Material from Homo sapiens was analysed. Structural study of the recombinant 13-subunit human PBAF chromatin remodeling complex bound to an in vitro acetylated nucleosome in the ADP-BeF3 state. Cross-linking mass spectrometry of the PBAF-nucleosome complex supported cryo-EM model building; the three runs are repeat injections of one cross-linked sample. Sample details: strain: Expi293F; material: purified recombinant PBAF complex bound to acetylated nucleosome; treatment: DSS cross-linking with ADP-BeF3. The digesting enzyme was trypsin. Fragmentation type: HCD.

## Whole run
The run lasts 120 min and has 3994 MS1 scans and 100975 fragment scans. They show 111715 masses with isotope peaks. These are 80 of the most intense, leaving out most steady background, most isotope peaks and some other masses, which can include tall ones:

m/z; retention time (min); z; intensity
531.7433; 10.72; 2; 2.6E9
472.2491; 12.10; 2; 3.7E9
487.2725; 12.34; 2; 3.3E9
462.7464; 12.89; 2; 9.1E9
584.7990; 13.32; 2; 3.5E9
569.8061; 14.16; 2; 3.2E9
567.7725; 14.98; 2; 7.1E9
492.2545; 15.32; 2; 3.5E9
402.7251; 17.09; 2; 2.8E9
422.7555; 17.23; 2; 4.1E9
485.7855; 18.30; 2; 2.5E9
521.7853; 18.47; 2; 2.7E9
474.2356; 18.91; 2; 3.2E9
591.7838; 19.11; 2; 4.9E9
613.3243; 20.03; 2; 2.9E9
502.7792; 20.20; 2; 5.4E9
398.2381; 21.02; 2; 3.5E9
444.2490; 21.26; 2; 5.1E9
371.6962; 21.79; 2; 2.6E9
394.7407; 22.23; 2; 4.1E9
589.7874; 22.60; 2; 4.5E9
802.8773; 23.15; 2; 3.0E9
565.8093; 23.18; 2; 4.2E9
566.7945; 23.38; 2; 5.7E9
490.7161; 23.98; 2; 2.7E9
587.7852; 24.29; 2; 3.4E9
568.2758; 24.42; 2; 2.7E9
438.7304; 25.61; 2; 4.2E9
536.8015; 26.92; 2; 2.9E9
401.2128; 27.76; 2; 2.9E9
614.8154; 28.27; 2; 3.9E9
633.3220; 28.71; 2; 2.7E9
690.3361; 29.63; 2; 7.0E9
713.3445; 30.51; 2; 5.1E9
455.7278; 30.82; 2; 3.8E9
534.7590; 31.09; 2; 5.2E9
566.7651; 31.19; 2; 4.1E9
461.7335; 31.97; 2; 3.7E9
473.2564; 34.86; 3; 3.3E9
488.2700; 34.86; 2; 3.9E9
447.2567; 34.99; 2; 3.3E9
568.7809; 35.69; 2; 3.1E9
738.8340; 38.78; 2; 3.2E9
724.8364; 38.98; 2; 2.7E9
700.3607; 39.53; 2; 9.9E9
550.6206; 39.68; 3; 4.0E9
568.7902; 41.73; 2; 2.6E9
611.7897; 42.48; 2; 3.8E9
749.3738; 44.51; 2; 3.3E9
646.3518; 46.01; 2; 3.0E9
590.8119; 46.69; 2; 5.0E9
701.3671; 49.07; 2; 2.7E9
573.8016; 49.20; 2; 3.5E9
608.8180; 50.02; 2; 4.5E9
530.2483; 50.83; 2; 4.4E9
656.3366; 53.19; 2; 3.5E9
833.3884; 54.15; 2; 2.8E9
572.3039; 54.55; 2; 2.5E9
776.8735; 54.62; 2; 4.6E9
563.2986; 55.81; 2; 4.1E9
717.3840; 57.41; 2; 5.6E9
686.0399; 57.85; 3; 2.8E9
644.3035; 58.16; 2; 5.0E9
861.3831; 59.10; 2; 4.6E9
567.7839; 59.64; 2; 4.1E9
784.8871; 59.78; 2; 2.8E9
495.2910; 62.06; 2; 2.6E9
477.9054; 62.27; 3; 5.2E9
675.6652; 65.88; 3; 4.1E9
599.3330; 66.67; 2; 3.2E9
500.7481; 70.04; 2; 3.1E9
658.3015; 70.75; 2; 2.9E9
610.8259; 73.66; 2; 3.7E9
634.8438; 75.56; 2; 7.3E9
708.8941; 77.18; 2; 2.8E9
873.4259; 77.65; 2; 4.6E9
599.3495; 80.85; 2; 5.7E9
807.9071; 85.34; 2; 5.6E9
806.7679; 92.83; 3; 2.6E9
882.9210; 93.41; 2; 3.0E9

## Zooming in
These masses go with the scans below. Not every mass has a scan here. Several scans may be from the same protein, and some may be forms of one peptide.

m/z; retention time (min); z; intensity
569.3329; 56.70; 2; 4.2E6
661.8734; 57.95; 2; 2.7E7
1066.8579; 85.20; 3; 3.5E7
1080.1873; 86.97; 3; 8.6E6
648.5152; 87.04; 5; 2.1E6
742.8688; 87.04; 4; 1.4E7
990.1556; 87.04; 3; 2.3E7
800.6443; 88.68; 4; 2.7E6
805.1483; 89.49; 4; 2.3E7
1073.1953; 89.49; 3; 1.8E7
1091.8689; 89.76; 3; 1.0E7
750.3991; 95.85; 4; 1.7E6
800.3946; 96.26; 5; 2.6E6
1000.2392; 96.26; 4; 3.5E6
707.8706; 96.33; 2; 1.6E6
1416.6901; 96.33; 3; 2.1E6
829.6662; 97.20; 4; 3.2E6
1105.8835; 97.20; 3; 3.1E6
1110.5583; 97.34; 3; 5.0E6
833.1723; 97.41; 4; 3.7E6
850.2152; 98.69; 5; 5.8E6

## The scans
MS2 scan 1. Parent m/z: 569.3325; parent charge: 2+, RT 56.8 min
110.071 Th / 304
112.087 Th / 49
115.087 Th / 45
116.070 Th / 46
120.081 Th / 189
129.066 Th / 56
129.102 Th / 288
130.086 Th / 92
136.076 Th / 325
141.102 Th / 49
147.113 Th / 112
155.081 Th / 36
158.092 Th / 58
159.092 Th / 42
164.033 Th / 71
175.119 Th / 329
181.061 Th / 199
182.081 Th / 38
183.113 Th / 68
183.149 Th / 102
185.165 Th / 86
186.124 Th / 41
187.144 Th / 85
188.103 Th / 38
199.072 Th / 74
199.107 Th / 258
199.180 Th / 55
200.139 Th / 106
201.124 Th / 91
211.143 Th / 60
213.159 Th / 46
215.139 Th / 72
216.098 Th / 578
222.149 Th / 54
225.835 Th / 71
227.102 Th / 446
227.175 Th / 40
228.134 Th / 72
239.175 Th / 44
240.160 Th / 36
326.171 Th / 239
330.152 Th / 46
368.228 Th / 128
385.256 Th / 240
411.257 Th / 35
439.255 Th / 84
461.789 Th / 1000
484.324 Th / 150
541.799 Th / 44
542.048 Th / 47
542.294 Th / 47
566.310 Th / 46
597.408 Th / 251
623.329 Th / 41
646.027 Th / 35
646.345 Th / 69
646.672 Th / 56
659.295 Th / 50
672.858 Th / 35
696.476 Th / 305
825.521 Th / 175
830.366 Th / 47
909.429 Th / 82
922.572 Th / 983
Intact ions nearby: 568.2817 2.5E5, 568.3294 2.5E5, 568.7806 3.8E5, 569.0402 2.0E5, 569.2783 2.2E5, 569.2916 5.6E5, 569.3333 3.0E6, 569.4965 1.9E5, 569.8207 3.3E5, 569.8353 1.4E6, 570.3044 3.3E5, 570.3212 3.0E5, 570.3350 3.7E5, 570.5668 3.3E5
Interpreted peaks:
- y8 2+, 461.789
- y8, 922.572
- b2, 216.098
- int PE, 227.102
- y1, 175.119
- y6, 696.476
- int PE-CO, 199.107
- y5, 597.408
- y3, 385.256
- int PEV, 326.171
- y7, 825.521
- y4, 484.324
- y3-NH3, 368.228
- int PI-CO, 183.149
- int VL-CO, 185.165
- int PEVL, 439.255
- b2-NH3, 199.072
- int PI, 211.143
- y1-NH3, 158.092
- immonium R-NH3, 112.087
- int VL, 213.159
- a2, 188.103
Putative IDs:
1. SQPEVLVPIR	almost certain, 99%
Protein: SWI/SNF-related matrix-associated actin-dependent regulator of chromatin subfamily B member 1 (SMARCB1, Q12824)

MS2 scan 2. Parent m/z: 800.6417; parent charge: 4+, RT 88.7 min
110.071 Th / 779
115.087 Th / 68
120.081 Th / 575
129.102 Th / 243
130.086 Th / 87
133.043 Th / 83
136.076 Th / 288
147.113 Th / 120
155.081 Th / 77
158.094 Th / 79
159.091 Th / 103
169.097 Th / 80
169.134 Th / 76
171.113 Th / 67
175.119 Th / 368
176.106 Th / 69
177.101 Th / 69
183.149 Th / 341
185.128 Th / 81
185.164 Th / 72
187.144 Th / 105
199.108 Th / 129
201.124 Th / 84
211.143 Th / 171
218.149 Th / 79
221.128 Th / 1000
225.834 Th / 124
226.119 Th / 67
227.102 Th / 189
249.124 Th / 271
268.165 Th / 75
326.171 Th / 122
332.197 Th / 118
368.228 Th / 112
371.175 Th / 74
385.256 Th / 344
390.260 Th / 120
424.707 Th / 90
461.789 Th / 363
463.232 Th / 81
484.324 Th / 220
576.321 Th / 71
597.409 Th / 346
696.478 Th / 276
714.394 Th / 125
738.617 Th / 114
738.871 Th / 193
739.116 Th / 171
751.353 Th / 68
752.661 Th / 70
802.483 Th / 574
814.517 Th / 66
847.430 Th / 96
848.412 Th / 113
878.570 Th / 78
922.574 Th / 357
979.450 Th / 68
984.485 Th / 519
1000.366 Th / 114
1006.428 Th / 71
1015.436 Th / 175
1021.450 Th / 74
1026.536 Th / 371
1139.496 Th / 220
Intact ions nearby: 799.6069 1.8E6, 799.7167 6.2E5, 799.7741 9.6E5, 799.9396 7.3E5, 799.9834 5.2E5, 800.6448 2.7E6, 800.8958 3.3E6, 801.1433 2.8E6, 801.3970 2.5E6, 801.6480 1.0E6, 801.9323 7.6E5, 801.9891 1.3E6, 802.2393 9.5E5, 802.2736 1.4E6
Interpreted peaks:
- a2, 221.128
- immonium H, 110.071
- immonium F, 120.081
- y26 3+, 984.485
- y1, 175.119
- y8 2+, 461.789
- y8, 922.574
- y5, 597.409
- y3, 385.256
- int PL-CO, 183.149
- y6, 696.478
- b2, 249.124
- b20 2+, 1139.496
- y4, 484.324
- y26 4+ isotope, 738.871
- int PE, 227.102
- int PL, 211.143
- y26 4+ 2nd isotope, 739.116
- int PE-CO, 199.108
- int PEV, 326.171
- y26 4+, 738.617
- y3-NH3, 368.228
- immonium C(cam), 133.043
- int PA, 169.097
- y1-NH3, 158.094
- int PAV, 268.165
- int PLC[Carbamidomethyl], 371.175
- int AV, 171.113
- int QP, 226.119
Putative IDs:
1. TFPLC[Carbamidomethyl]FDDHDPAVIHEN[Ammonia-loss]ASQPEVLVPIR	less likely, 25%
2. TFPLC[Carbamidomethyl]FDDHDPAVIHENASQ[Ammonia-loss]PEVLVPIR	less likely, 10%
The peaks do not settle the modification site.
Protein: SWI/SNF-related matrix-associated actin-dependent regulator of chromatin subfamily B member 1 (SMARCB1, Q12824), if the peptide is right

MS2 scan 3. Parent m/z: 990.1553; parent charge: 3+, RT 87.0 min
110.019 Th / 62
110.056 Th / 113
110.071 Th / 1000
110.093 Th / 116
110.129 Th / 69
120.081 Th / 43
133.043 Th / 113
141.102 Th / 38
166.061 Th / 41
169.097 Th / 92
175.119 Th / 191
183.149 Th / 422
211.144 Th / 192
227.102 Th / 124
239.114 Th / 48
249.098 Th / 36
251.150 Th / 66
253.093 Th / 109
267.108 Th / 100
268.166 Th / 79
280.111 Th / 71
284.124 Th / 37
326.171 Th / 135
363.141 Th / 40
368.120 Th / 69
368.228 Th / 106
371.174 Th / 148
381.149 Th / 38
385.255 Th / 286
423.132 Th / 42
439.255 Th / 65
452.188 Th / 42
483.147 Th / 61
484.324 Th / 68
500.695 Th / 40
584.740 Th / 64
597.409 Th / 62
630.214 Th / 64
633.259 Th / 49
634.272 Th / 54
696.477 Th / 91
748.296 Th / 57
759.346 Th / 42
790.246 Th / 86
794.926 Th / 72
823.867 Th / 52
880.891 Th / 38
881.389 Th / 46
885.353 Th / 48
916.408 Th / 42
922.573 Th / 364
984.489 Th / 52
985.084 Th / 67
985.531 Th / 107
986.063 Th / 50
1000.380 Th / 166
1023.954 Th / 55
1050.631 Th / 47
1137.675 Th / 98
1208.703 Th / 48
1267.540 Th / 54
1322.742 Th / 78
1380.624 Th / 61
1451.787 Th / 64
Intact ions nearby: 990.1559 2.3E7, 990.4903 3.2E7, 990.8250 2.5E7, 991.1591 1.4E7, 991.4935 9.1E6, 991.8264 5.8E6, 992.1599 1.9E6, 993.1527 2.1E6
Against scan 1, the neutral mass is about 1830.79 Da heavier. Recurring here: scan 1's y1, y3, y4, y5, y6 and y8.
Interpreted peaks:
- immonium H, 110.071
- a2, 183.149
- y8, 922.573
- y3, 385.255
- b2, 211.144
- y1, 175.119
- b8, 1000.380
- b3, 371.174
- int PEV, 326.171
- int PE, 227.102
- immonium C(cam), 133.043
- int DH, 253.093
- y3-NH3, 368.228
- int HE, 267.108
- int PA, 169.097
- y6, 696.477
- int PAV, 268.166
- y12, 1322.742
- y14 2+, 794.926
- int DDH, 368.120
- y4, 484.324
- int IH, 251.150
- int PEVL, 439.255
- b10 2+, 584.740
- y13, 1451.787
- y5, 597.409
- int DDHD, 483.147
- b12, 1380.624
- b6, 748.296
- b18 2+, 1023.954
- b11 2+, 634.272
- b11, 1267.540
- b14 2+, 823.867
- prec-NH3 3+, 984.489
- b7, 885.353
- int HE-CO, 239.114
- y11, 1208.703
- y9, 1050.631
- b15 2+ isotope, 881.389
- immonium F, 120.081
- b16 2+, 916.408
- b13 2+, 759.346
- int C[Carbamidomethyl]FD, 423.132
- int HENA, 452.188
- b8 2+, 500.695
- int HEN-H2O, 363.141
- int HEN, 381.149
- b15 2+, 880.891
- int PA-CO, 141.102
- int DPA, 284.124
- int HE-H2O, 249.098
Putative IDs:
1. PLC[Carbamidomethyl]FDDHDPAVIHENASQPEVLVPIR	almost certain, 99%
Protein: SWI/SNF-related matrix-associated actin-dependent regulator of chromatin subfamily B member 1 (SMARCB1, Q12824)

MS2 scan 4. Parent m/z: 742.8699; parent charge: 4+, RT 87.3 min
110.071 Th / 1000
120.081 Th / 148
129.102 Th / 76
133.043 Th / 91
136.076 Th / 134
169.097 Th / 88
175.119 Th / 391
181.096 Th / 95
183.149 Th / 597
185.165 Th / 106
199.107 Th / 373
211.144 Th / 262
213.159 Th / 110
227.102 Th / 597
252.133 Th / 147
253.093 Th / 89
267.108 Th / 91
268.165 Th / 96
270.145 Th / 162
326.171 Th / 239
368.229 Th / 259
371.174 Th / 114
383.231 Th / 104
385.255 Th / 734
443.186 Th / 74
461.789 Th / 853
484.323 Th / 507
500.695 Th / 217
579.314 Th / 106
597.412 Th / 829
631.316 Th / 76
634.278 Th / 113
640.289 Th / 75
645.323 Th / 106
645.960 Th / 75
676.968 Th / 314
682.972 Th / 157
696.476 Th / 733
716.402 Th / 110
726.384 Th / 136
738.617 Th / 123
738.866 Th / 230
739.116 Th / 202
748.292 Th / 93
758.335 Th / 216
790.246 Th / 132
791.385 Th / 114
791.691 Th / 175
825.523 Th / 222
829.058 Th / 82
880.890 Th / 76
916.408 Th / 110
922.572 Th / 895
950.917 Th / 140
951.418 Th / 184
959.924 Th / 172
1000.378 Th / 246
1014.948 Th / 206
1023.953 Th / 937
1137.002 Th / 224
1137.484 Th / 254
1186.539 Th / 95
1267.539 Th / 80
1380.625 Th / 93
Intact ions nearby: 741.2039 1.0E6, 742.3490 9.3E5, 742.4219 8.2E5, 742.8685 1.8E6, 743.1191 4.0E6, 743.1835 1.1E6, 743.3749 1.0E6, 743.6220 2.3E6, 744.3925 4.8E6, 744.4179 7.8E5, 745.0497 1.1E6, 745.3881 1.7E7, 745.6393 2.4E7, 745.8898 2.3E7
Same neutral mass as scan 3, at another charge and at about the same time. Shared peaks include scan 3's b16 2+, b18 2+, y1, y3, y4, y5, y6 and y8.
Interpreted peaks:
- immonium H, 110.071
- b18 2+, 1023.953
- y8, 922.572
- y8 2+, 461.789
- y5, 597.412
- y3, 385.255
- y6, 696.476
- int PE, 227.102
- a2, 183.149
- y4, 484.323
- y1, 175.119
- int PE-CO, 199.107
- b2, 211.144
- y3-NH3, 368.229
- b8, 1000.378
- int PEV, 326.171
- prec-NH3 4+ isotope, 738.866
- b20 2+, 1137.002
- y7, 825.523
- b8 2+, 500.695
- b20 3+, 758.335
- b18-H2O 2+, 1014.948
- prec-NH3 4+ 2nd isotope, 739.116
- b17-NH3 2+, 951.418
- b17 2+, 959.924
- b18 3+, 682.972
- immonium F, 120.081
- b17-H2O 2+, 950.917
- prec-NH3 4+, 738.617
- b3, 371.174
- b11 2+, 634.278
- b16 2+, 916.408
- int VI, 213.159
- int VI-CO, 185.165
- int PAV, 268.165
- b21 2+, 1186.539
- b6, 748.292
- b12, 1380.625
- int HE, 267.108
- immonium C(cam), 133.043
- int DH, 253.093
- int PA, 169.097
- b22 3+, 829.058
- b11, 1267.539
- b15 2+, 880.890
- b17 3+, 640.289
- b7 2+, 443.186
Putative IDs:
1. PLC[Carbamidomethyl]FDDHDPAVIHENASQPEVLVPIR	almost certain, 99%
Protein: SWI/SNF-related matrix-associated actin-dependent regulator of chromatin subfamily B member 1 (SMARCB1, Q12824)

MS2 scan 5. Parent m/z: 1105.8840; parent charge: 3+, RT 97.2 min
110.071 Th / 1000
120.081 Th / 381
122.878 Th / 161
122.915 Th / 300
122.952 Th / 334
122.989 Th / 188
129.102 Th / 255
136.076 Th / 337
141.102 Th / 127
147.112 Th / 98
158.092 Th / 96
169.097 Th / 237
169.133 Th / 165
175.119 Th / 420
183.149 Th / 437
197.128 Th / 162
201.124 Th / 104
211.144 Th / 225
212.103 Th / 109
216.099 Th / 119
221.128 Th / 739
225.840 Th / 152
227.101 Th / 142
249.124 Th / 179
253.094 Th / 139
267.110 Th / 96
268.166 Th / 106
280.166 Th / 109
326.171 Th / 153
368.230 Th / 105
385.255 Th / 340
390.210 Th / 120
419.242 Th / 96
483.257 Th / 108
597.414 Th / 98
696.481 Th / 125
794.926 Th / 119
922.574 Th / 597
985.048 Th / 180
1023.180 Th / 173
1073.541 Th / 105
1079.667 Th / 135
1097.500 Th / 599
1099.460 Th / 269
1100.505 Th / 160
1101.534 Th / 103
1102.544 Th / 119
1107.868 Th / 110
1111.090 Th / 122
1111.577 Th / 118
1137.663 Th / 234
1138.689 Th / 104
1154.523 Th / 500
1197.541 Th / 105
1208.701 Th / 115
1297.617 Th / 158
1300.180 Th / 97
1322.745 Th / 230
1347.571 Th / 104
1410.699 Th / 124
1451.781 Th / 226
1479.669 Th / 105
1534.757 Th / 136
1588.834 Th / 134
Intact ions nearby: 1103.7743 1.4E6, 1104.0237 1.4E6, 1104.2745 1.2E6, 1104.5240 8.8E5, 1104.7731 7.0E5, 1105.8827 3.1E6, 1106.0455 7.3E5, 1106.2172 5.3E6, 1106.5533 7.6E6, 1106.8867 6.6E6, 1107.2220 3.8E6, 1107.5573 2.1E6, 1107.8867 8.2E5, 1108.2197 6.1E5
Relative to scan 4, this peptide measures about 347.18 Da heavier. The peaks in common include scan 4's y1, y3, y5, y6 and y8. Shifted by that mass, divided by the ion's charge: that scan's b8 to 1347.571 (b11 here), b18 2+ to 1197.541 (b21 2+ here).
Interpreted peaks:
- immonium H, 110.071
- y8, 922.574
- y1, 175.119
- immonium F, 120.081
- y3, 385.255
- y10, 1137.663
- y12, 1322.745
- y13, 1451.781
- y18 2+, 985.048
- int PEV, 326.171
- y14, 1588.834
- y6, 696.481
- y20 2+, 1111.090
- y14 2+, 794.926
- y11, 1208.701
- int PAV, 268.166
- y3-NH3, 368.230
- b21 2+, 1197.541
- b11, 1347.571
- y5, 597.414
- y1-NH3, 158.092
Putative IDs:
1. RTFPLCFDDHDPAVIHENASQPEVLVPIR	highly likely, 90%
Protein: SWI/SNF-related matrix-associated actin-dependent regulator of chromatin subfamily B member 1 (SMARCB1, Q12824)

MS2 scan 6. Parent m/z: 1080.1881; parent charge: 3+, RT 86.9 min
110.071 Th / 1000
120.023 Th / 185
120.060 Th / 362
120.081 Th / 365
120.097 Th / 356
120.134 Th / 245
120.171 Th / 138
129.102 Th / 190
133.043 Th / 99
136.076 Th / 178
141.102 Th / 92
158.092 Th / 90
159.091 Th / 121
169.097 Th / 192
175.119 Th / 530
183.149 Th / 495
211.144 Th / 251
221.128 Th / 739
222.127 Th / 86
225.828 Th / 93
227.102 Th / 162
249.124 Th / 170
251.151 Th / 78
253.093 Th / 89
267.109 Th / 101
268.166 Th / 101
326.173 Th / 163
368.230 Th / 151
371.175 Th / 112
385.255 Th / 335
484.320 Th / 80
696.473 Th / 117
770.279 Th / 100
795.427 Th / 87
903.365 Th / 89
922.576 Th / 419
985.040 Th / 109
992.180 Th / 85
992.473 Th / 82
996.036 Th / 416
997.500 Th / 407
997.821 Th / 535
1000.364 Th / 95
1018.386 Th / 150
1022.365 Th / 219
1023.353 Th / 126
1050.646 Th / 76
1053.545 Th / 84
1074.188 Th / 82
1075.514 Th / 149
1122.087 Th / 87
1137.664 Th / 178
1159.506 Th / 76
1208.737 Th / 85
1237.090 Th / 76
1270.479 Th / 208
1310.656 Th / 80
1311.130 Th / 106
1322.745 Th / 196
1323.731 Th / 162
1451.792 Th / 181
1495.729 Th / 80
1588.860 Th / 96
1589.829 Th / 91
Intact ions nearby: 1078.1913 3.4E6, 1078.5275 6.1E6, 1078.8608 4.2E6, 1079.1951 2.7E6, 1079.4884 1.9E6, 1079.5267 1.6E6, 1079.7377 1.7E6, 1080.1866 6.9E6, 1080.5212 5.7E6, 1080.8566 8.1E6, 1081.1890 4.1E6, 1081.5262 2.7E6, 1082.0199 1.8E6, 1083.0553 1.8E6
Relative to scan 5, this peptide measures about 77.09 Da lighter. The peaks in common include that scan's y3, y6, y8, y10, y12, y13, y14 and y18 2+. Shifted by that mass: that scan's b11 to 1270.479 (b10 here).
Interpreted peaks:
- immonium H, 110.071
- a2, 221.128
- y1, 175.119
- int PL-CO, 183.149
- y8, 922.576
- immonium F, 120.081
- y3, 385.255
- int PL, 211.144
- b10, 1270.479
- y12, 1322.745
- int PA, 169.097
- y13, 1451.792
- y10, 1137.664
- b2, 249.124
- int PEV, 326.173
- int PE, 227.102
- y3-NH3, 368.230
- y6, 696.473
- int PLC[Carbamidomethyl], 371.175
- y18 2+, 985.040
- int PAV, 268.166
- int HE, 267.109
- immonium C(cam), 133.043
- y14, 1588.860
- int PA-CO, 141.102
- y1-NH3, 158.092
- int DH, 253.093
- y20 2+, 1122.087
- y19 2+, 1053.545
- prec-H2O 3+, 1074.188
- y26 2+, 1495.729
- y4, 484.320
- y23 2+, 1310.656
- int IH, 251.151
- y9, 1050.646
- y22 2+, 1237.090
Putative IDs:
1. TFPLC[Carbamidomethyl]FDDHDPAVIHENASQPEVLVPIR and a sodium ion in place of a proton (+21.982 Da), position not fixed by the fragments	highly likely, 90%
Protein: SWI/SNF-related matrix-associated actin-dependent regulator of chromatin subfamily B member 1 (SMARCB1, Q12824)

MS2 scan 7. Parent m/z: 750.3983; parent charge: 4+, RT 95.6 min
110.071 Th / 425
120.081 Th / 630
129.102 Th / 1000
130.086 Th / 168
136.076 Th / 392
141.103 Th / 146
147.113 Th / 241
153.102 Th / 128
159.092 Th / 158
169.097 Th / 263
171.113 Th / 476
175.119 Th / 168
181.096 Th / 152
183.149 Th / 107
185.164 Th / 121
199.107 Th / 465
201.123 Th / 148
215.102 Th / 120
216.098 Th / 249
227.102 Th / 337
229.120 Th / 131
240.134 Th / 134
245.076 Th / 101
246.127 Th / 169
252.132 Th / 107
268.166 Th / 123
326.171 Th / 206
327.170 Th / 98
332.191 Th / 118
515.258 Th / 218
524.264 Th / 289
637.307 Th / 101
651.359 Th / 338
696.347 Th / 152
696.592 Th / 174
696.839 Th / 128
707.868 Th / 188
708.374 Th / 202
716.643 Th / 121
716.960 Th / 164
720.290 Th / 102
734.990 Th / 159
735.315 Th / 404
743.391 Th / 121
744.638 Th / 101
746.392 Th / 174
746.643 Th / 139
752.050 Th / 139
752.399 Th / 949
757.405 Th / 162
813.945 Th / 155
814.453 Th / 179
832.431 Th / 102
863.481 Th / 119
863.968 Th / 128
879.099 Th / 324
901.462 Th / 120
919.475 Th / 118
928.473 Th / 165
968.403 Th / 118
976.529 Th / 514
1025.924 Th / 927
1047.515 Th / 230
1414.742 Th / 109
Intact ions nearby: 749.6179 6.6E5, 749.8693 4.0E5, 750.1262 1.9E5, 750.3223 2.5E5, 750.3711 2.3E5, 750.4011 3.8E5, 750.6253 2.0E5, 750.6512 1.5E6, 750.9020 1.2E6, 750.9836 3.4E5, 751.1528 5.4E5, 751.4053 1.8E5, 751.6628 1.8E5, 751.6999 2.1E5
Interpreted peaks:
- y1-H2O, 129.102
- y17 2+, 976.529
- immonium H, 110.071
- y17 3+, 651.359
- b10 2+, 524.264
- b2, 169.097
- y1, 147.113
- b10, 1047.515
- b10-H2O 2+, 515.258
- int PEV, 326.171
- y25 4+, 708.374
- y12 2+, 707.868
- y14 2+ isotope, 814.453
- y1-NH3, 130.086
- y13 2+, 757.405
- y14 2+, 813.945
- a2, 141.103
- b3, 268.166
- b14 2+, 743.391
- b9-H2O, 901.462
- y15 2+, 863.481
- y3, 332.191
- b9, 919.475
- y12, 1414.742
- b8, 832.431
- b12 2+, 637.307
Putative IDs:
1. PAVIHENASQPEVLVPIRLDMEIDGQK	highly likely, 90%
Protein: SWI/SNF-related matrix-associated actin-dependent regulator of chromatin subfamily B member 1 (SMARCB1, Q12824)

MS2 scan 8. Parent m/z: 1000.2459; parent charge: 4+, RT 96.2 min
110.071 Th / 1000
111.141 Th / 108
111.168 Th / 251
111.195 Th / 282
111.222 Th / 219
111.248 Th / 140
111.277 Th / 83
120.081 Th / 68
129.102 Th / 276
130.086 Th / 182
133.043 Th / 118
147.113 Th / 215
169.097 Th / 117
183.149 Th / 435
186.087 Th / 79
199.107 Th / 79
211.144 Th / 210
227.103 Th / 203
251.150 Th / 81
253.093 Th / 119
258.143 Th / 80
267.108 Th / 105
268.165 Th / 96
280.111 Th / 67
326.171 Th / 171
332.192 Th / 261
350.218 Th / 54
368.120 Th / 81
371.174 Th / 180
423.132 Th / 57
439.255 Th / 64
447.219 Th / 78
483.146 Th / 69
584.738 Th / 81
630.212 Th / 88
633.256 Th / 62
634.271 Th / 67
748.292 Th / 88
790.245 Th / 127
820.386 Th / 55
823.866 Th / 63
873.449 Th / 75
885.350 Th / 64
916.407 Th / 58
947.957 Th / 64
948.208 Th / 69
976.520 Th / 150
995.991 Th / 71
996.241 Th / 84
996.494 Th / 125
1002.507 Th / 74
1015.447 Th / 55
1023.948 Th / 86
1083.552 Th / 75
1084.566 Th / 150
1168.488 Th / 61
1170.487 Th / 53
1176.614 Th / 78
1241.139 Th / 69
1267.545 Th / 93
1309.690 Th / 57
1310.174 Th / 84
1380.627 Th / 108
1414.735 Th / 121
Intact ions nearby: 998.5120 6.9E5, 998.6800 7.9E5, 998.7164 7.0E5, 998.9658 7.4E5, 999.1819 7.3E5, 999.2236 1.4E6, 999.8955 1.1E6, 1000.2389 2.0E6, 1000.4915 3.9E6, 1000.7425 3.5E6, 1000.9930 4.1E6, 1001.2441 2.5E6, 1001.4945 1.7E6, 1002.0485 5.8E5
Relative to scan 7, this peptide measures about 999.39 Da heavier. Shared peaks include scan 7's y1, y3, y12 and y17 2+. Moved by the same mass, divided by the ion's charge: scan 7's b3 to 1267.545 (b11 here), b10 2+ to 1023.948 (b18 2+ here).
Interpreted peaks:
- immonium H, 110.071
- a2, 183.149
- y1-H2O, 129.102
- y3, 332.192
- y1, 147.113
- b2, 211.144
- int PE, 227.103
- y1-NH3, 130.086
- b3, 371.174
- int PEV, 326.171
- y17 2+, 976.520
- prec-NH3 4+ 2nd isotope, 996.494
- y12, 1414.735
- int DH, 253.093
- immonium C(cam), 133.043
- int PA, 169.097
- b12, 1380.627
- int HE, 267.108
- int PAV, 268.165
- b11, 1267.545
- b6, 748.292
- b18 2+, 1023.948
- prec-NH3 4+ isotope, 996.241
- int IH, 251.150
- b10 2+, 584.738
- int DDH, 368.120
- y2-NH3, 258.143
- int NA, 186.087
- int PE-CO, 199.107
- y4, 447.219
- y21 2+, 1176.614
- y23 3+, 873.449
- prec-NH3 4+, 995.991
- y22 2+, 1241.139
- int DDHD, 483.146
- immonium F, 120.081
- b11 2+, 634.271
- int PEVL, 439.255
- b7, 885.350
- b14 2+, 823.866
- b16 2+, 916.407
- int C[Carbamidomethyl]FD, 423.132
- b18-NH3 2+, 1015.447
- y7, 820.386
- int VIH, 350.218
Putative IDs:
1. PLC[Carbamidomethyl]FDDHDPAVIHENASQPEVLVPIRLDMEIDGQK	highly likely, 90%
Protein: SWI/SNF-related matrix-associated actin-dependent regulator of chromatin subfamily B member 1 (SMARCB1, Q12824)

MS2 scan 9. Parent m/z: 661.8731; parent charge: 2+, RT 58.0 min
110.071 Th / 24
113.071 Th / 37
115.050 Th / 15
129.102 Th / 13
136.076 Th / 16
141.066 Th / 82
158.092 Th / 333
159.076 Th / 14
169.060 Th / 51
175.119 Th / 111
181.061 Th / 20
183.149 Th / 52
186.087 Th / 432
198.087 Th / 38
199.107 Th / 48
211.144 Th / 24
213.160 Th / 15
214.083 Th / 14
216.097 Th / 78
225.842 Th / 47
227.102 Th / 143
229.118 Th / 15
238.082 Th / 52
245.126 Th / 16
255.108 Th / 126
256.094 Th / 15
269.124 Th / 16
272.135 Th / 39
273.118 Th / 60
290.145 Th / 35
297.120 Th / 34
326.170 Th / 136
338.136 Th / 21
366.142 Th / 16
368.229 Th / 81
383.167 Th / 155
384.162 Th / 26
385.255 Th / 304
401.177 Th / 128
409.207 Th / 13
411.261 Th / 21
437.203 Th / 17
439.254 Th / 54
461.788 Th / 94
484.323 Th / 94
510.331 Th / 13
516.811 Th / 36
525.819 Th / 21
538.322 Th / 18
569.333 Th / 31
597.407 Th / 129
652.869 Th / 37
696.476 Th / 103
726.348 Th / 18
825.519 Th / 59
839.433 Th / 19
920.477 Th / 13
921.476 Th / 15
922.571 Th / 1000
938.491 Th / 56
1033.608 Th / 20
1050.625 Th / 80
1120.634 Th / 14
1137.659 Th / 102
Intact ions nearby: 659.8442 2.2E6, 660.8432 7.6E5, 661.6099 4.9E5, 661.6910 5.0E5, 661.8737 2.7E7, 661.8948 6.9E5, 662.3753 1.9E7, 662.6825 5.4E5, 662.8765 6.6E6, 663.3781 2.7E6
Against scan 1, the neutral mass is about 185.08 Da heavier. The peaks in common include scan 1's y1, y3, y4, y5, y6, y7, y8 and y8 2+. Moved by the same mass: that scan's b2 to 401.177 (b4 here).
Interpreted peaks:
- y8, 922.571
- b2, 186.087
- a2, 158.092
- y3, 385.255
- b4-H2O, 383.167
- int PE, 227.102
- int PEV, 326.170
- y5, 597.407
- b4, 401.177
- b3-H2O, 255.108
- y1, 175.119
- y6, 696.476
- y10, 1137.659
- y4, 484.323
- y8 2+, 461.788
- int AS-H2O, 141.066
- y3-NH3, 368.229
- y9, 1050.625
- int SQ, 216.097
- b3, 273.118
- y7, 825.519
- b9, 938.491
- int PEVL, 439.254
- int PI-CO, 183.149
- b2-NH3, 169.060
- int PE-CO, 199.107
- int SQ-H2O, 198.087
- prec-H2O 2+, 652.869
- y9-H2O 2+, 516.811
- y10 2+, 569.333
- int PI, 211.144
- y9 2+, 525.819
- y9-NH3, 1033.608
- int PEVLV, 538.322
- a3, 245.126
- b9-H2O isotope, 921.476
- int EV, 229.118
- int VL, 213.160
- b3-NH3, 256.094
- int AS, 159.076
- y10-NH3, 1120.634
- b9-H2O, 920.477
Putative IDs:
1. NASQPEVLVPIR	almost certain, 99%
Protein: SWI/SNF-related matrix-associated actin-dependent regulator of chromatin subfamily B member 1 (SMARCB1, Q12824)

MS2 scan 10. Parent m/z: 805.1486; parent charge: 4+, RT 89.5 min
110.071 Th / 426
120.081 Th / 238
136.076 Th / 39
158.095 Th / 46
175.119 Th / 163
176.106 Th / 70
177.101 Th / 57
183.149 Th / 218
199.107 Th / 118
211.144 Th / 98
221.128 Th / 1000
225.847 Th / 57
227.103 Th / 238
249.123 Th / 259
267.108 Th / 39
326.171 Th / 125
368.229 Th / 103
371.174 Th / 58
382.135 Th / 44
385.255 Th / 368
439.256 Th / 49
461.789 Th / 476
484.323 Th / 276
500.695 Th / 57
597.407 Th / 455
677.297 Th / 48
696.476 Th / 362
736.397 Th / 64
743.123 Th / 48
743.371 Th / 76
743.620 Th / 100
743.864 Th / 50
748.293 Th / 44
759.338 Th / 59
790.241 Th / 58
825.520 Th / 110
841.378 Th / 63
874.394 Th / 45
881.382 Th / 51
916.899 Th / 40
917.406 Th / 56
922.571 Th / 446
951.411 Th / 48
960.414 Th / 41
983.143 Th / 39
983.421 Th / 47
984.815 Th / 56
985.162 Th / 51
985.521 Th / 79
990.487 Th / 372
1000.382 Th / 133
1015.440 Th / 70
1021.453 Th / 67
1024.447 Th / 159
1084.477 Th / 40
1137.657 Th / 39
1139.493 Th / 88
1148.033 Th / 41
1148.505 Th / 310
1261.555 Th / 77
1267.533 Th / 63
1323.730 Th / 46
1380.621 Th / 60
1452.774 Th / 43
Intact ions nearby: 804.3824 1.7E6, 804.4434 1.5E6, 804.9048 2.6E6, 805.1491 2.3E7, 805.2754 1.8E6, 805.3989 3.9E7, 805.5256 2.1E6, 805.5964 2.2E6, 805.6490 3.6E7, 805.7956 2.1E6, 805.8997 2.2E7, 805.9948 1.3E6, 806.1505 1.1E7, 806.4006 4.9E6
Against scan 6, the neutral mass is about 20.98 Da lighter. The peaks in common include scan 6's b2, y1, y3, y4, y6, y8 and y10.
Interpreted peaks:
- a2, 221.128
- y8 2+, 461.789
- y5, 597.407
- y8, 922.571
- immonium H, 110.071
- y26 3+, 990.487
- y3, 385.255
- y6, 696.476
- b20 2+, 1148.505
- y4, 484.323
- b2, 249.123
- int PE, 227.103
- immonium F, 120.081
- int PL-CO, 183.149
- y1, 175.119
- int PEV, 326.171
- int PE-CO, 199.107
- y7, 825.520
- y3-NH3, 368.229
- int PL, 211.144
- b20-H2O 2+, 1139.493
- b22 2+, 1261.555
- b22 3+, 841.378
- int PLC[Carbamidomethyl], 371.174
- b7, 881.382
- int PEVL, 439.256
- y1-NH3, 158.095
- y12, 1323.730
- b23 3+, 874.394
- int PLC[Carbamidomethyl]FDD, 748.293
- int HEN[Deamidated], 382.135
- y13, 1452.774
- b19 2+, 1084.477
- y10, 1137.657
- int HE, 267.108
Putative IDs:
1. TFPLC[Carbamidomethyl]FDDHDPAVIHEN[Deamidated]ASQPEVLVPIR	highly likely, 85%
Protein: SWI/SNF-related matrix-associated actin-dependent regulator of chromatin subfamily B member 1 (SMARCB1, Q12824)

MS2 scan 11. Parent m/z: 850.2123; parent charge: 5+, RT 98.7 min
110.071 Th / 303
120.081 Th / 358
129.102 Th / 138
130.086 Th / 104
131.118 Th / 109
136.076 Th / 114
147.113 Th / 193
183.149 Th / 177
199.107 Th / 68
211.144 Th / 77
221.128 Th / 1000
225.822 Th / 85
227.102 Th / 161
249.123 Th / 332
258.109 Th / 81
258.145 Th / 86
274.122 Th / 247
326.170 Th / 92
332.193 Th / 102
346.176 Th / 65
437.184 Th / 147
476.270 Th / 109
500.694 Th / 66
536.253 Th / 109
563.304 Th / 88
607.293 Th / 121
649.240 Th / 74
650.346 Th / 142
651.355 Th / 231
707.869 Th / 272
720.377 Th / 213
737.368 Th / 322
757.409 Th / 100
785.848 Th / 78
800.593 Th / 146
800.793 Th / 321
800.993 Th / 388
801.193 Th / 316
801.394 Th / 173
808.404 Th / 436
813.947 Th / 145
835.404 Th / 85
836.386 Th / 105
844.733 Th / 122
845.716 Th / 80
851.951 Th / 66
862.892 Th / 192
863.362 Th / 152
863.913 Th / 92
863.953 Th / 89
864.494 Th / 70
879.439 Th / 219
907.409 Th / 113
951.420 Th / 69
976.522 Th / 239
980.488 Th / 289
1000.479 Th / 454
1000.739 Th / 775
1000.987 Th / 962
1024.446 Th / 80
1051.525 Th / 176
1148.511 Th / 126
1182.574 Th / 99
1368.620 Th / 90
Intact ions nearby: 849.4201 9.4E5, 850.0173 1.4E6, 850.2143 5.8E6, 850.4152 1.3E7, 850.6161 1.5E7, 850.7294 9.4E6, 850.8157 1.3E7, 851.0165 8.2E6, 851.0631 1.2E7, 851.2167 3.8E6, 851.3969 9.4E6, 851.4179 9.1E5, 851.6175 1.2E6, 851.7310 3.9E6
Interpreted peaks:
- a2, 221.128
- y35 5+ 2nd isotope, 800.993
- immonium F, 120.081
- b2, 249.123
- y35 5+ isotope, 800.793
- y35 5+ 3rd isotope, 801.193
- immonium H, 110.071
- y12 2+, 707.869
- y17 2+, 976.522
- y17 3+, 651.355
- y1, 147.113
- y35 5+, 800.593
- y14 2+, 813.947
- y11-H2O 2+, 650.346
- y1-H2O, 129.102
- b20 2+, 1148.511
- y1-NH3, 130.086
- y3, 332.193
- y13 2+, 757.409
- int PEV, 326.170
- y2-NH3, 258.145
- b3, 346.176
Putative IDs:
1. TFPLC[Carbamidomethyl]FDDHDPAVIHEN[Deamidated]ASQPEVLVPIRLDMEIDGQK	about even, 50%
2. TFPLC[Carbamidomethyl]FDDHDPAVIHENASQ[Deamidated]PEVLVPIRLDMEIDGQK	less likely, 5%
The peaks do not settle the modification site.
Protein: SWI/SNF-related matrix-associated actin-dependent regulator of chromatin subfamily B member 1 (SMARCB1, Q12824), if the peptide is right

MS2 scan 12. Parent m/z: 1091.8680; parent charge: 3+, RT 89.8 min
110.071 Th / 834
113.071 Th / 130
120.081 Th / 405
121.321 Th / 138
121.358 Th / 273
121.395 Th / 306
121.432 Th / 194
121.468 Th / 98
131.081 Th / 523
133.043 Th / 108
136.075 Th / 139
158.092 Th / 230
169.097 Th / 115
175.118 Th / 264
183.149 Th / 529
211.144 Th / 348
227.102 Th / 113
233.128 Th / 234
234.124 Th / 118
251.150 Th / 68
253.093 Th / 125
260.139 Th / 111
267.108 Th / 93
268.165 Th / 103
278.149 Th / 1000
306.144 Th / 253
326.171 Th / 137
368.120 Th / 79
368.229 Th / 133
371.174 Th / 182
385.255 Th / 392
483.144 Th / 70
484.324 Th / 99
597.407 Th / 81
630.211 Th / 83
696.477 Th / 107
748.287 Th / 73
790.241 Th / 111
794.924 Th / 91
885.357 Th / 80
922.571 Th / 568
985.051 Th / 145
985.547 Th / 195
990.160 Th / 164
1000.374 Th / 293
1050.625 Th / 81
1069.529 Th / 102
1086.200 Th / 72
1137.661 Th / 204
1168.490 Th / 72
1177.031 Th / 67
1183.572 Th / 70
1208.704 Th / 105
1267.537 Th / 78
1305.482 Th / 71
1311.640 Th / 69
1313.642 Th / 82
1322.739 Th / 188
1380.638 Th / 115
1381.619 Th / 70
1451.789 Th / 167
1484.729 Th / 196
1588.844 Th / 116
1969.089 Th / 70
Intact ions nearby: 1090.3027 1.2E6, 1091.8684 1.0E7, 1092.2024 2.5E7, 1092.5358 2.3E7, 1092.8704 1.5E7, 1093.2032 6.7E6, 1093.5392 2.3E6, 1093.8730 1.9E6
Against scan 6, this peptide measures about 35.04 Da heavier. Shared peaks include that scan's y6, y8, y9, y10, y12, y13, y14 and y18 2+.
Interpreted peaks:
- a2, 278.149
- immonium H, 110.071
- y8, 922.571
- int PL-CO, 183.149
- a1, 131.081
- immonium F, 120.081
- y3, 385.255
- int PL, 211.144
- y1, 175.118
- b2, 306.144
- y1-NH3, 158.092
- y10, 1137.661
- y26 2+, 1484.729
- y18 2+ isotope, 985.547
- y12, 1322.739
- int PLC[Carbamidomethyl], 371.174
- y13, 1451.789
- y26 3+, 990.160
- y18 2+, 985.051
- int PEV, 326.171
- y3-NH3, 368.229
- int DH, 253.093
- y14, 1588.844
- int PA, 169.097
- int PE, 227.102
- immonium C(cam), 133.043
- y6, 696.477
- y11, 1208.704
- int PAV, 268.165
- y4, 484.324
- int HE, 267.108
- y14 2+, 794.924
- y9, 1050.625
- y5, 597.407
- int DDH, 368.120
- prec-NH3 3+, 1086.200
- int DDHD, 483.144
- y18, 1969.089
- int IH, 251.150
Putative IDs:
1. [Carbamidomethyl]-TFPLC[Carbamidomethyl]FDDHDPAVIHENASQPEVLVPIR	more likely than not, 70%
Protein: SWI/SNF-related matrix-associated actin-dependent regulator of chromatin subfamily B member 1 (SMARCB1, Q12824), if the peptide is right

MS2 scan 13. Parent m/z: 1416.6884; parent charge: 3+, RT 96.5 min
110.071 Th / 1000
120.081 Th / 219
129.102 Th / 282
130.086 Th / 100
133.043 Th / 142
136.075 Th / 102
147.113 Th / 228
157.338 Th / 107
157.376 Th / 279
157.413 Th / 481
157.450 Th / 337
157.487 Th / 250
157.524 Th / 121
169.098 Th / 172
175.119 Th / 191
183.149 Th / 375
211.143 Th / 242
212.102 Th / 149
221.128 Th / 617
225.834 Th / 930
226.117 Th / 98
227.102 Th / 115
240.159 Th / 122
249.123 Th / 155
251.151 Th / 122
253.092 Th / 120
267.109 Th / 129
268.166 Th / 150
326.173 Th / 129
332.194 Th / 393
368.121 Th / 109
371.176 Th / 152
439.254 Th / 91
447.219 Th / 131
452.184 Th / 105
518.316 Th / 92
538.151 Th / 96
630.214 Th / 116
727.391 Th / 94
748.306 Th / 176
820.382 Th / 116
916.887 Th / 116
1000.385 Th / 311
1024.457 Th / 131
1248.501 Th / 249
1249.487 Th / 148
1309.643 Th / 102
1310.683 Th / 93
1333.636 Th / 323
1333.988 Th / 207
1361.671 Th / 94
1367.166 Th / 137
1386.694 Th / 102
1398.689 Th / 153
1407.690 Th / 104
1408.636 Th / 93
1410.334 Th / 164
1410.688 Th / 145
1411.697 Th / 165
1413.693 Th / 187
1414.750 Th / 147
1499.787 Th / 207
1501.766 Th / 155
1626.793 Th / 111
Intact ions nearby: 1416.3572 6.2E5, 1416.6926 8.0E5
Interpreted peaks:
- immonium H, 110.071
- a2, 221.128
- y3, 332.194
- y1-H2O, 129.102
- b10, 1248.501
- y1, 147.113
- immonium F, 120.081
- y27 2+, 1499.787
- prec-NH3 3+, 1410.334
- b2, 249.123
- int PLC[Carbamidomethyl], 371.176
- int PAV, 268.166
- y12, 1414.750
- immonium C(cam), 133.043
- y4, 447.219
- int PEV, 326.173
- y7, 820.382
- int DDH, 368.121
- y1-NH3, 130.086
- int PEVL, 439.254
Putative IDs:
1. TFPLC[Carbamidomethyl]FDDHDPAVIHENASQPEVLVPIRLDMEIDGQK isolated at M+2	about even, 60%
Protein: SWI/SNF-related matrix-associated actin-dependent regulator of chromatin subfamily B member 1 (SMARCB1, Q12824), if the peptide is right

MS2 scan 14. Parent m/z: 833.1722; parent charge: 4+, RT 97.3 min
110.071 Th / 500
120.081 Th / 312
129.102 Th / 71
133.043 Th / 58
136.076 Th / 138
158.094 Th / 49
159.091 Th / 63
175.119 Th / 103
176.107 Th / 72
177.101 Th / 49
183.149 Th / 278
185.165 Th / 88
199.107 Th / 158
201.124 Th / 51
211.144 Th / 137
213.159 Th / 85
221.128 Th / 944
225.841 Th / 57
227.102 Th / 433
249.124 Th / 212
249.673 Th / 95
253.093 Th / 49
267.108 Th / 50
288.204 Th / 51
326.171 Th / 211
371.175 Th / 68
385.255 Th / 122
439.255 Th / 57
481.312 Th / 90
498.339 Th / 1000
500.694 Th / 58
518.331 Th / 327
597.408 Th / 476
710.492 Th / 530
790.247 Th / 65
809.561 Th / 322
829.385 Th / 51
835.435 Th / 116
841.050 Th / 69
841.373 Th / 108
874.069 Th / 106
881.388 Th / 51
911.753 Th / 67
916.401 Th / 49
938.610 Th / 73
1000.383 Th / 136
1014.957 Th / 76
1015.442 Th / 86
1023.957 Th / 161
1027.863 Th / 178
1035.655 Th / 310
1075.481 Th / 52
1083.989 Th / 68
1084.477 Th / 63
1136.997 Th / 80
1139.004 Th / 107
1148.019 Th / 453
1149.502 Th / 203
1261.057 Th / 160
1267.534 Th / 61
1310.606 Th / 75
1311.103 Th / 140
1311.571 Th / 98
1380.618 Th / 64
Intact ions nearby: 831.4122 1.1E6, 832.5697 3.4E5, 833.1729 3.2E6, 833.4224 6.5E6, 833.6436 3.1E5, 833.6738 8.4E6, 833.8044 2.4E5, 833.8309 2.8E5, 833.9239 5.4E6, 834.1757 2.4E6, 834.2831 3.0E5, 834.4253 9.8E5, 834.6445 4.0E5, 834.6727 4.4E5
Relative to scan 10, this peptide measures about 112.09 Da heavier. Shared peaks include that scan's b2 and b7. Moved by the same mass, divided by the ion's charge: scan 10's b23 3+ to 911.753 (b24 3+ here), y26 3+ to 1027.863 (y27 3+ here).
Interpreted peaks:
- y4, 498.339
- a2, 221.128
- y6, 710.492
- immonium H, 110.071
- y5, 597.408
- b20 2+, 1148.019
- int PE, 227.102
- y9 2+, 518.331
- y7, 809.561
- immonium F, 120.081
- y9, 1035.655
- int PL-CO, 183.149
- b2, 249.124
- int PEV, 326.171
- y27 3+, 1027.863
- b22 2+, 1261.057
- int PE-CO, 199.107
- b23 2+ isotope, 1311.103
- int PL, 211.144
- b20-H2O 2+, 1139.004
- b23 3+, 874.069
- y4 2+, 249.673
- y4-NH3, 481.312
- int VI-CO, 185.165
- int VI, 213.159
- b23 2+, 1310.606
- y8, 938.610
- b22 3+, 841.050
- int PLC[Carbamidomethyl], 371.175
- b19 2+, 1083.989
- b24 3+, 911.753
- immonium C(cam), 133.043
- int PEVL, 439.255
- b19-NH3 2+, 1075.481
- y2, 288.204
- b7, 881.388
- int HE, 267.108
- int DH, 253.093
Putative IDs:
1. TFPLC[Carbamidomethyl]FDDHDPAVIHENASQPEVLVPIRL	highly likely, 90%
Protein: SWI/SNF-related matrix-associated actin-dependent regulator of chromatin subfamily B member 1 (SMARCB1, Q12824)

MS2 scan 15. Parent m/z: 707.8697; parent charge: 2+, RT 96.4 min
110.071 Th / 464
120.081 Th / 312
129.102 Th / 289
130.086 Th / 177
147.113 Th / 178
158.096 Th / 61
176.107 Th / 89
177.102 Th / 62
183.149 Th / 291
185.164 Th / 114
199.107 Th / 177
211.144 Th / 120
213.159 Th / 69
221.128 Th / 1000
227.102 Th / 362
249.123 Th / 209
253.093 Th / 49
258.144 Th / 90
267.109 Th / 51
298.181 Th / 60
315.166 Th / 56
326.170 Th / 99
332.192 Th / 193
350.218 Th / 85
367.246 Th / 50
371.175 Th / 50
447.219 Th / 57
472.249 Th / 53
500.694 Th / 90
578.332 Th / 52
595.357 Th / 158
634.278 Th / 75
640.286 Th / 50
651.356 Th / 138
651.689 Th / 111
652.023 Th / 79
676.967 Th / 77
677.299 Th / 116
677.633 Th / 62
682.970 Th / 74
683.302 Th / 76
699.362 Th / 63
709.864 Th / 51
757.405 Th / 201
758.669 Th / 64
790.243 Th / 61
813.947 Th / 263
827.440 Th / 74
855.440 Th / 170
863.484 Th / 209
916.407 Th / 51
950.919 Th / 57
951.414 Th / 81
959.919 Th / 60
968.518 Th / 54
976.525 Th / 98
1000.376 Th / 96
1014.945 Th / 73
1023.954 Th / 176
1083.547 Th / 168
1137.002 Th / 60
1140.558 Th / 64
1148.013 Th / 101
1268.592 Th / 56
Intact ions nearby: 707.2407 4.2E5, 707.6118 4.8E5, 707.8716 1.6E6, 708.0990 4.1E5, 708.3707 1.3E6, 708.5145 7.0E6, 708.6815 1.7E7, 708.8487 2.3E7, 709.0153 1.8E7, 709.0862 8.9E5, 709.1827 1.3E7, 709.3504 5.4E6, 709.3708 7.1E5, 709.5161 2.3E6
Compared with scan 8, this peptide measures about 2583.23 Da lighter. Shared peaks include scan 8's b2, y1, y3 and y4.
Interpreted peaks:
- a2, 183.149
- y1-H2O, 129.102
- y3, 332.192
- y1, 147.113
- y1-NH3, 130.086
- b7, 855.440
- b9, 1083.547
- b5, 595.357
- b2, 211.144
- y2-NH3, 258.144
- b3-NH3, 350.218
- a7, 827.440
- b10, 1140.558
- prec-NH3 2+, 699.362
- y4, 447.219
- y3-NH3, 315.166
- b8, 968.518
- b5-NH3, 578.332
- b3, 367.246
Putative IDs:
1. PIRLDMEIDGQK	almost certain, 99%
Protein: SWI/SNF-related matrix-associated actin-dependent regulator of chromatin subfamily B member 1 (SMARCB1, Q12824)

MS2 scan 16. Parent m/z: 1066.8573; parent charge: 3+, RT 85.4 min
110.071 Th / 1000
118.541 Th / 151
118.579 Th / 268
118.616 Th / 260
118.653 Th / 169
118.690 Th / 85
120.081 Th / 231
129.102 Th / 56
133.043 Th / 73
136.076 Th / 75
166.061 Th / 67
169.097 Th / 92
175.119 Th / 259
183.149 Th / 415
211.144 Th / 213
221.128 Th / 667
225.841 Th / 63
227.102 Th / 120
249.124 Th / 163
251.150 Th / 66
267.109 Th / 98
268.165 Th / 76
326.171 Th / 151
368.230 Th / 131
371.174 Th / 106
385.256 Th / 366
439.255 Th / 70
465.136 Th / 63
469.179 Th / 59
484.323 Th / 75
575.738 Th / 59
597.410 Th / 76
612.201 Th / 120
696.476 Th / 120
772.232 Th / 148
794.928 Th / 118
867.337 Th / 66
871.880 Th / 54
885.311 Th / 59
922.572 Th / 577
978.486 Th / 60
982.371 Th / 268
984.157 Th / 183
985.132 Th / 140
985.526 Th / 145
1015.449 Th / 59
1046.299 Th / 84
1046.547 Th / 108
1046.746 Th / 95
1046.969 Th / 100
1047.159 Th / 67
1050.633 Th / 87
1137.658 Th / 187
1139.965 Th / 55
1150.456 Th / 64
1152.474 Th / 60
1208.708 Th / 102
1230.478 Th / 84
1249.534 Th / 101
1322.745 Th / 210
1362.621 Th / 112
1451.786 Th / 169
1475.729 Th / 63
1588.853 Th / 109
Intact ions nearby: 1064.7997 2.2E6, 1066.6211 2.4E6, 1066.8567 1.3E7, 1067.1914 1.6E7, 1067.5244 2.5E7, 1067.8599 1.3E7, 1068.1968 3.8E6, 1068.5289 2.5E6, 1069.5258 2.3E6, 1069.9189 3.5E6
Interpreted peaks:
- immonium H, 110.071
- a2, 221.128
- y8, 922.572
- int PL-CO, 183.149
- y3, 385.256
- y1, 175.119
- immonium F, 120.081
- int PL, 211.144
- y12, 1322.745
- y10, 1137.658
- y26 3+, 984.157
- y13, 1451.786
- b2, 249.124
- int PEV, 326.171
- y3-NH3, 368.230
- int PE, 227.102
- y6, 696.476
- y14 2+, 794.928
- y14, 1588.853
- int PLC[Carbamidomethyl], 371.174
- y11, 1208.708
- int HE, 267.109
- int PA, 169.097
- y9, 1050.633
- b10, 1230.478
- int PAV, 268.165
- y5, 597.410
- y4, 484.323
- immonium C(cam), 133.043
- int PEVL, 439.255
- int IH, 251.150
- int DDHD[Dehydrated], 465.136
- y26 2+, 1475.729
Putative IDs:
1. TFPLC[Carbamidomethyl]FDDHD[Dehydrated]PAVIHENASQPEVLVPIR	less likely, 30%
2. TFPLC[Carbamidomethyl]FD[Dehydrated]DHDPAVIHENASQPEVLVPIR	less likely, 30%
3. TFPLC[Carbamidomethyl]FDD[Dehydrated]HDPAVIHENASQPEVLVPIR	less likely, 30%
The peaks do not settle the modification site.
Protein: SWI/SNF-related matrix-associated actin-dependent regulator of chromatin subfamily B member 1 (SMARCB1, Q12824)

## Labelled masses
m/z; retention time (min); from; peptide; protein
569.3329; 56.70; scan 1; SQPEVLVPIR; SMARCB1
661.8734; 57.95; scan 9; NASQPEVLVPIR; SMARCB1
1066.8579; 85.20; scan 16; TFPLC[Carbamidomethyl]FDDHD[Dehydrated]PAVIHENASQPEVLVPIR (site uncertain); SMARCB1
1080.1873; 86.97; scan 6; TFPLC[Carbamidomethyl]FDDHDPAVIHENASQPEVLVPIR with a sodium ion in place of a proton (+21.982 Da); the site is not settled; SMARCB1
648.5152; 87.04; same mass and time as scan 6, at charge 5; TFPLC[Carbamidomethyl]FDDHDPAVIHENASQPEVLVPIR, carrying a sodium ion in place of a proton (+21.982 Da) at an undetermined site; SMARCB1
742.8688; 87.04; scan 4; PLC[Carbamidomethyl]FDDHDPAVIHENASQPEVLVPIR; SMARCB1
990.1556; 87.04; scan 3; PLC[Carbamidomethyl]FDDHDPAVIHENASQPEVLVPIR; SMARCB1
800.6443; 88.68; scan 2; TFPLC[Carbamidomethyl]FDDHDPAVIHEN[Ammonia-loss]ASQPEVLVPIR (only a guess); SMARCB1, if the peptide is right
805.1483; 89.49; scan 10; TFPLC[Carbamidomethyl]FDDHDPAVIHEN[Deamidated]ASQPEVLVPIR; SMARCB1
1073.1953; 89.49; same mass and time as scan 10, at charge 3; TFPLC[Carbamidomethyl]FDDHDPAVIHEN[Deamidated]ASQPEVLVPIR; SMARCB1
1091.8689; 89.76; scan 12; [Carbamidomethyl]-TFPLC[Carbamidomethyl]FDDHDPAVIHENASQPEVLVPIR (uncertain); SMARCB1, if the peptide is right
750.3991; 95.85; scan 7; PAVIHENASQPEVLVPIRLDMEIDGQK; SMARCB1
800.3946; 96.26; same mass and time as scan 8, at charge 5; PLC[Carbamidomethyl]FDDHDPAVIHENASQPEVLVPIRLDMEIDGQK; SMARCB1
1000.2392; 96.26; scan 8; PLC[Carbamidomethyl]FDDHDPAVIHENASQPEVLVPIRLDMEIDGQK; SMARCB1
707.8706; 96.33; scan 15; PIRLDMEIDGQK; SMARCB1
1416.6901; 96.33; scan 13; TFPLC[Carbamidomethyl]FDDHDPAVIHENASQPEVLVPIRLDMEIDGQK isolated at M+2 (uncertain); SMARCB1, if the peptide is right
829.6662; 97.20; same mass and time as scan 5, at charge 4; RTFPLCFDDHDPAVIHENASQPEVLVPIR; SMARCB1
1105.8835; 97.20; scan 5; RTFPLCFDDHDPAVIHENASQPEVLVPIR; SMARCB1
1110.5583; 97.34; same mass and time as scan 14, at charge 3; TFPLC[Carbamidomethyl]FDDHDPAVIHENASQPEVLVPIRL; SMARCB1
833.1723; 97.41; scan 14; TFPLC[Carbamidomethyl]FDDHDPAVIHENASQPEVLVPIRL; SMARCB1
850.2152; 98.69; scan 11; TFPLC[Carbamidomethyl]FDDHDPAVIHEN[Deamidated]ASQPEVLVPIRLDMEIDGQK (only a guess); SMARCB1, if the peptide is right

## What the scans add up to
- Scans 1, 3, 4, 5, 6, 7, 8, 9, 10, 14, 15 and 16: 9 peptides of SWI/SNF-related matrix-associated actin-dependent regulator of chromatin subfamily B member 1 (SMARCB1, Q12824). These scans cover residues 162-199 of its 385 residues. Scans 2, 11, 12 and 13 may belong here too.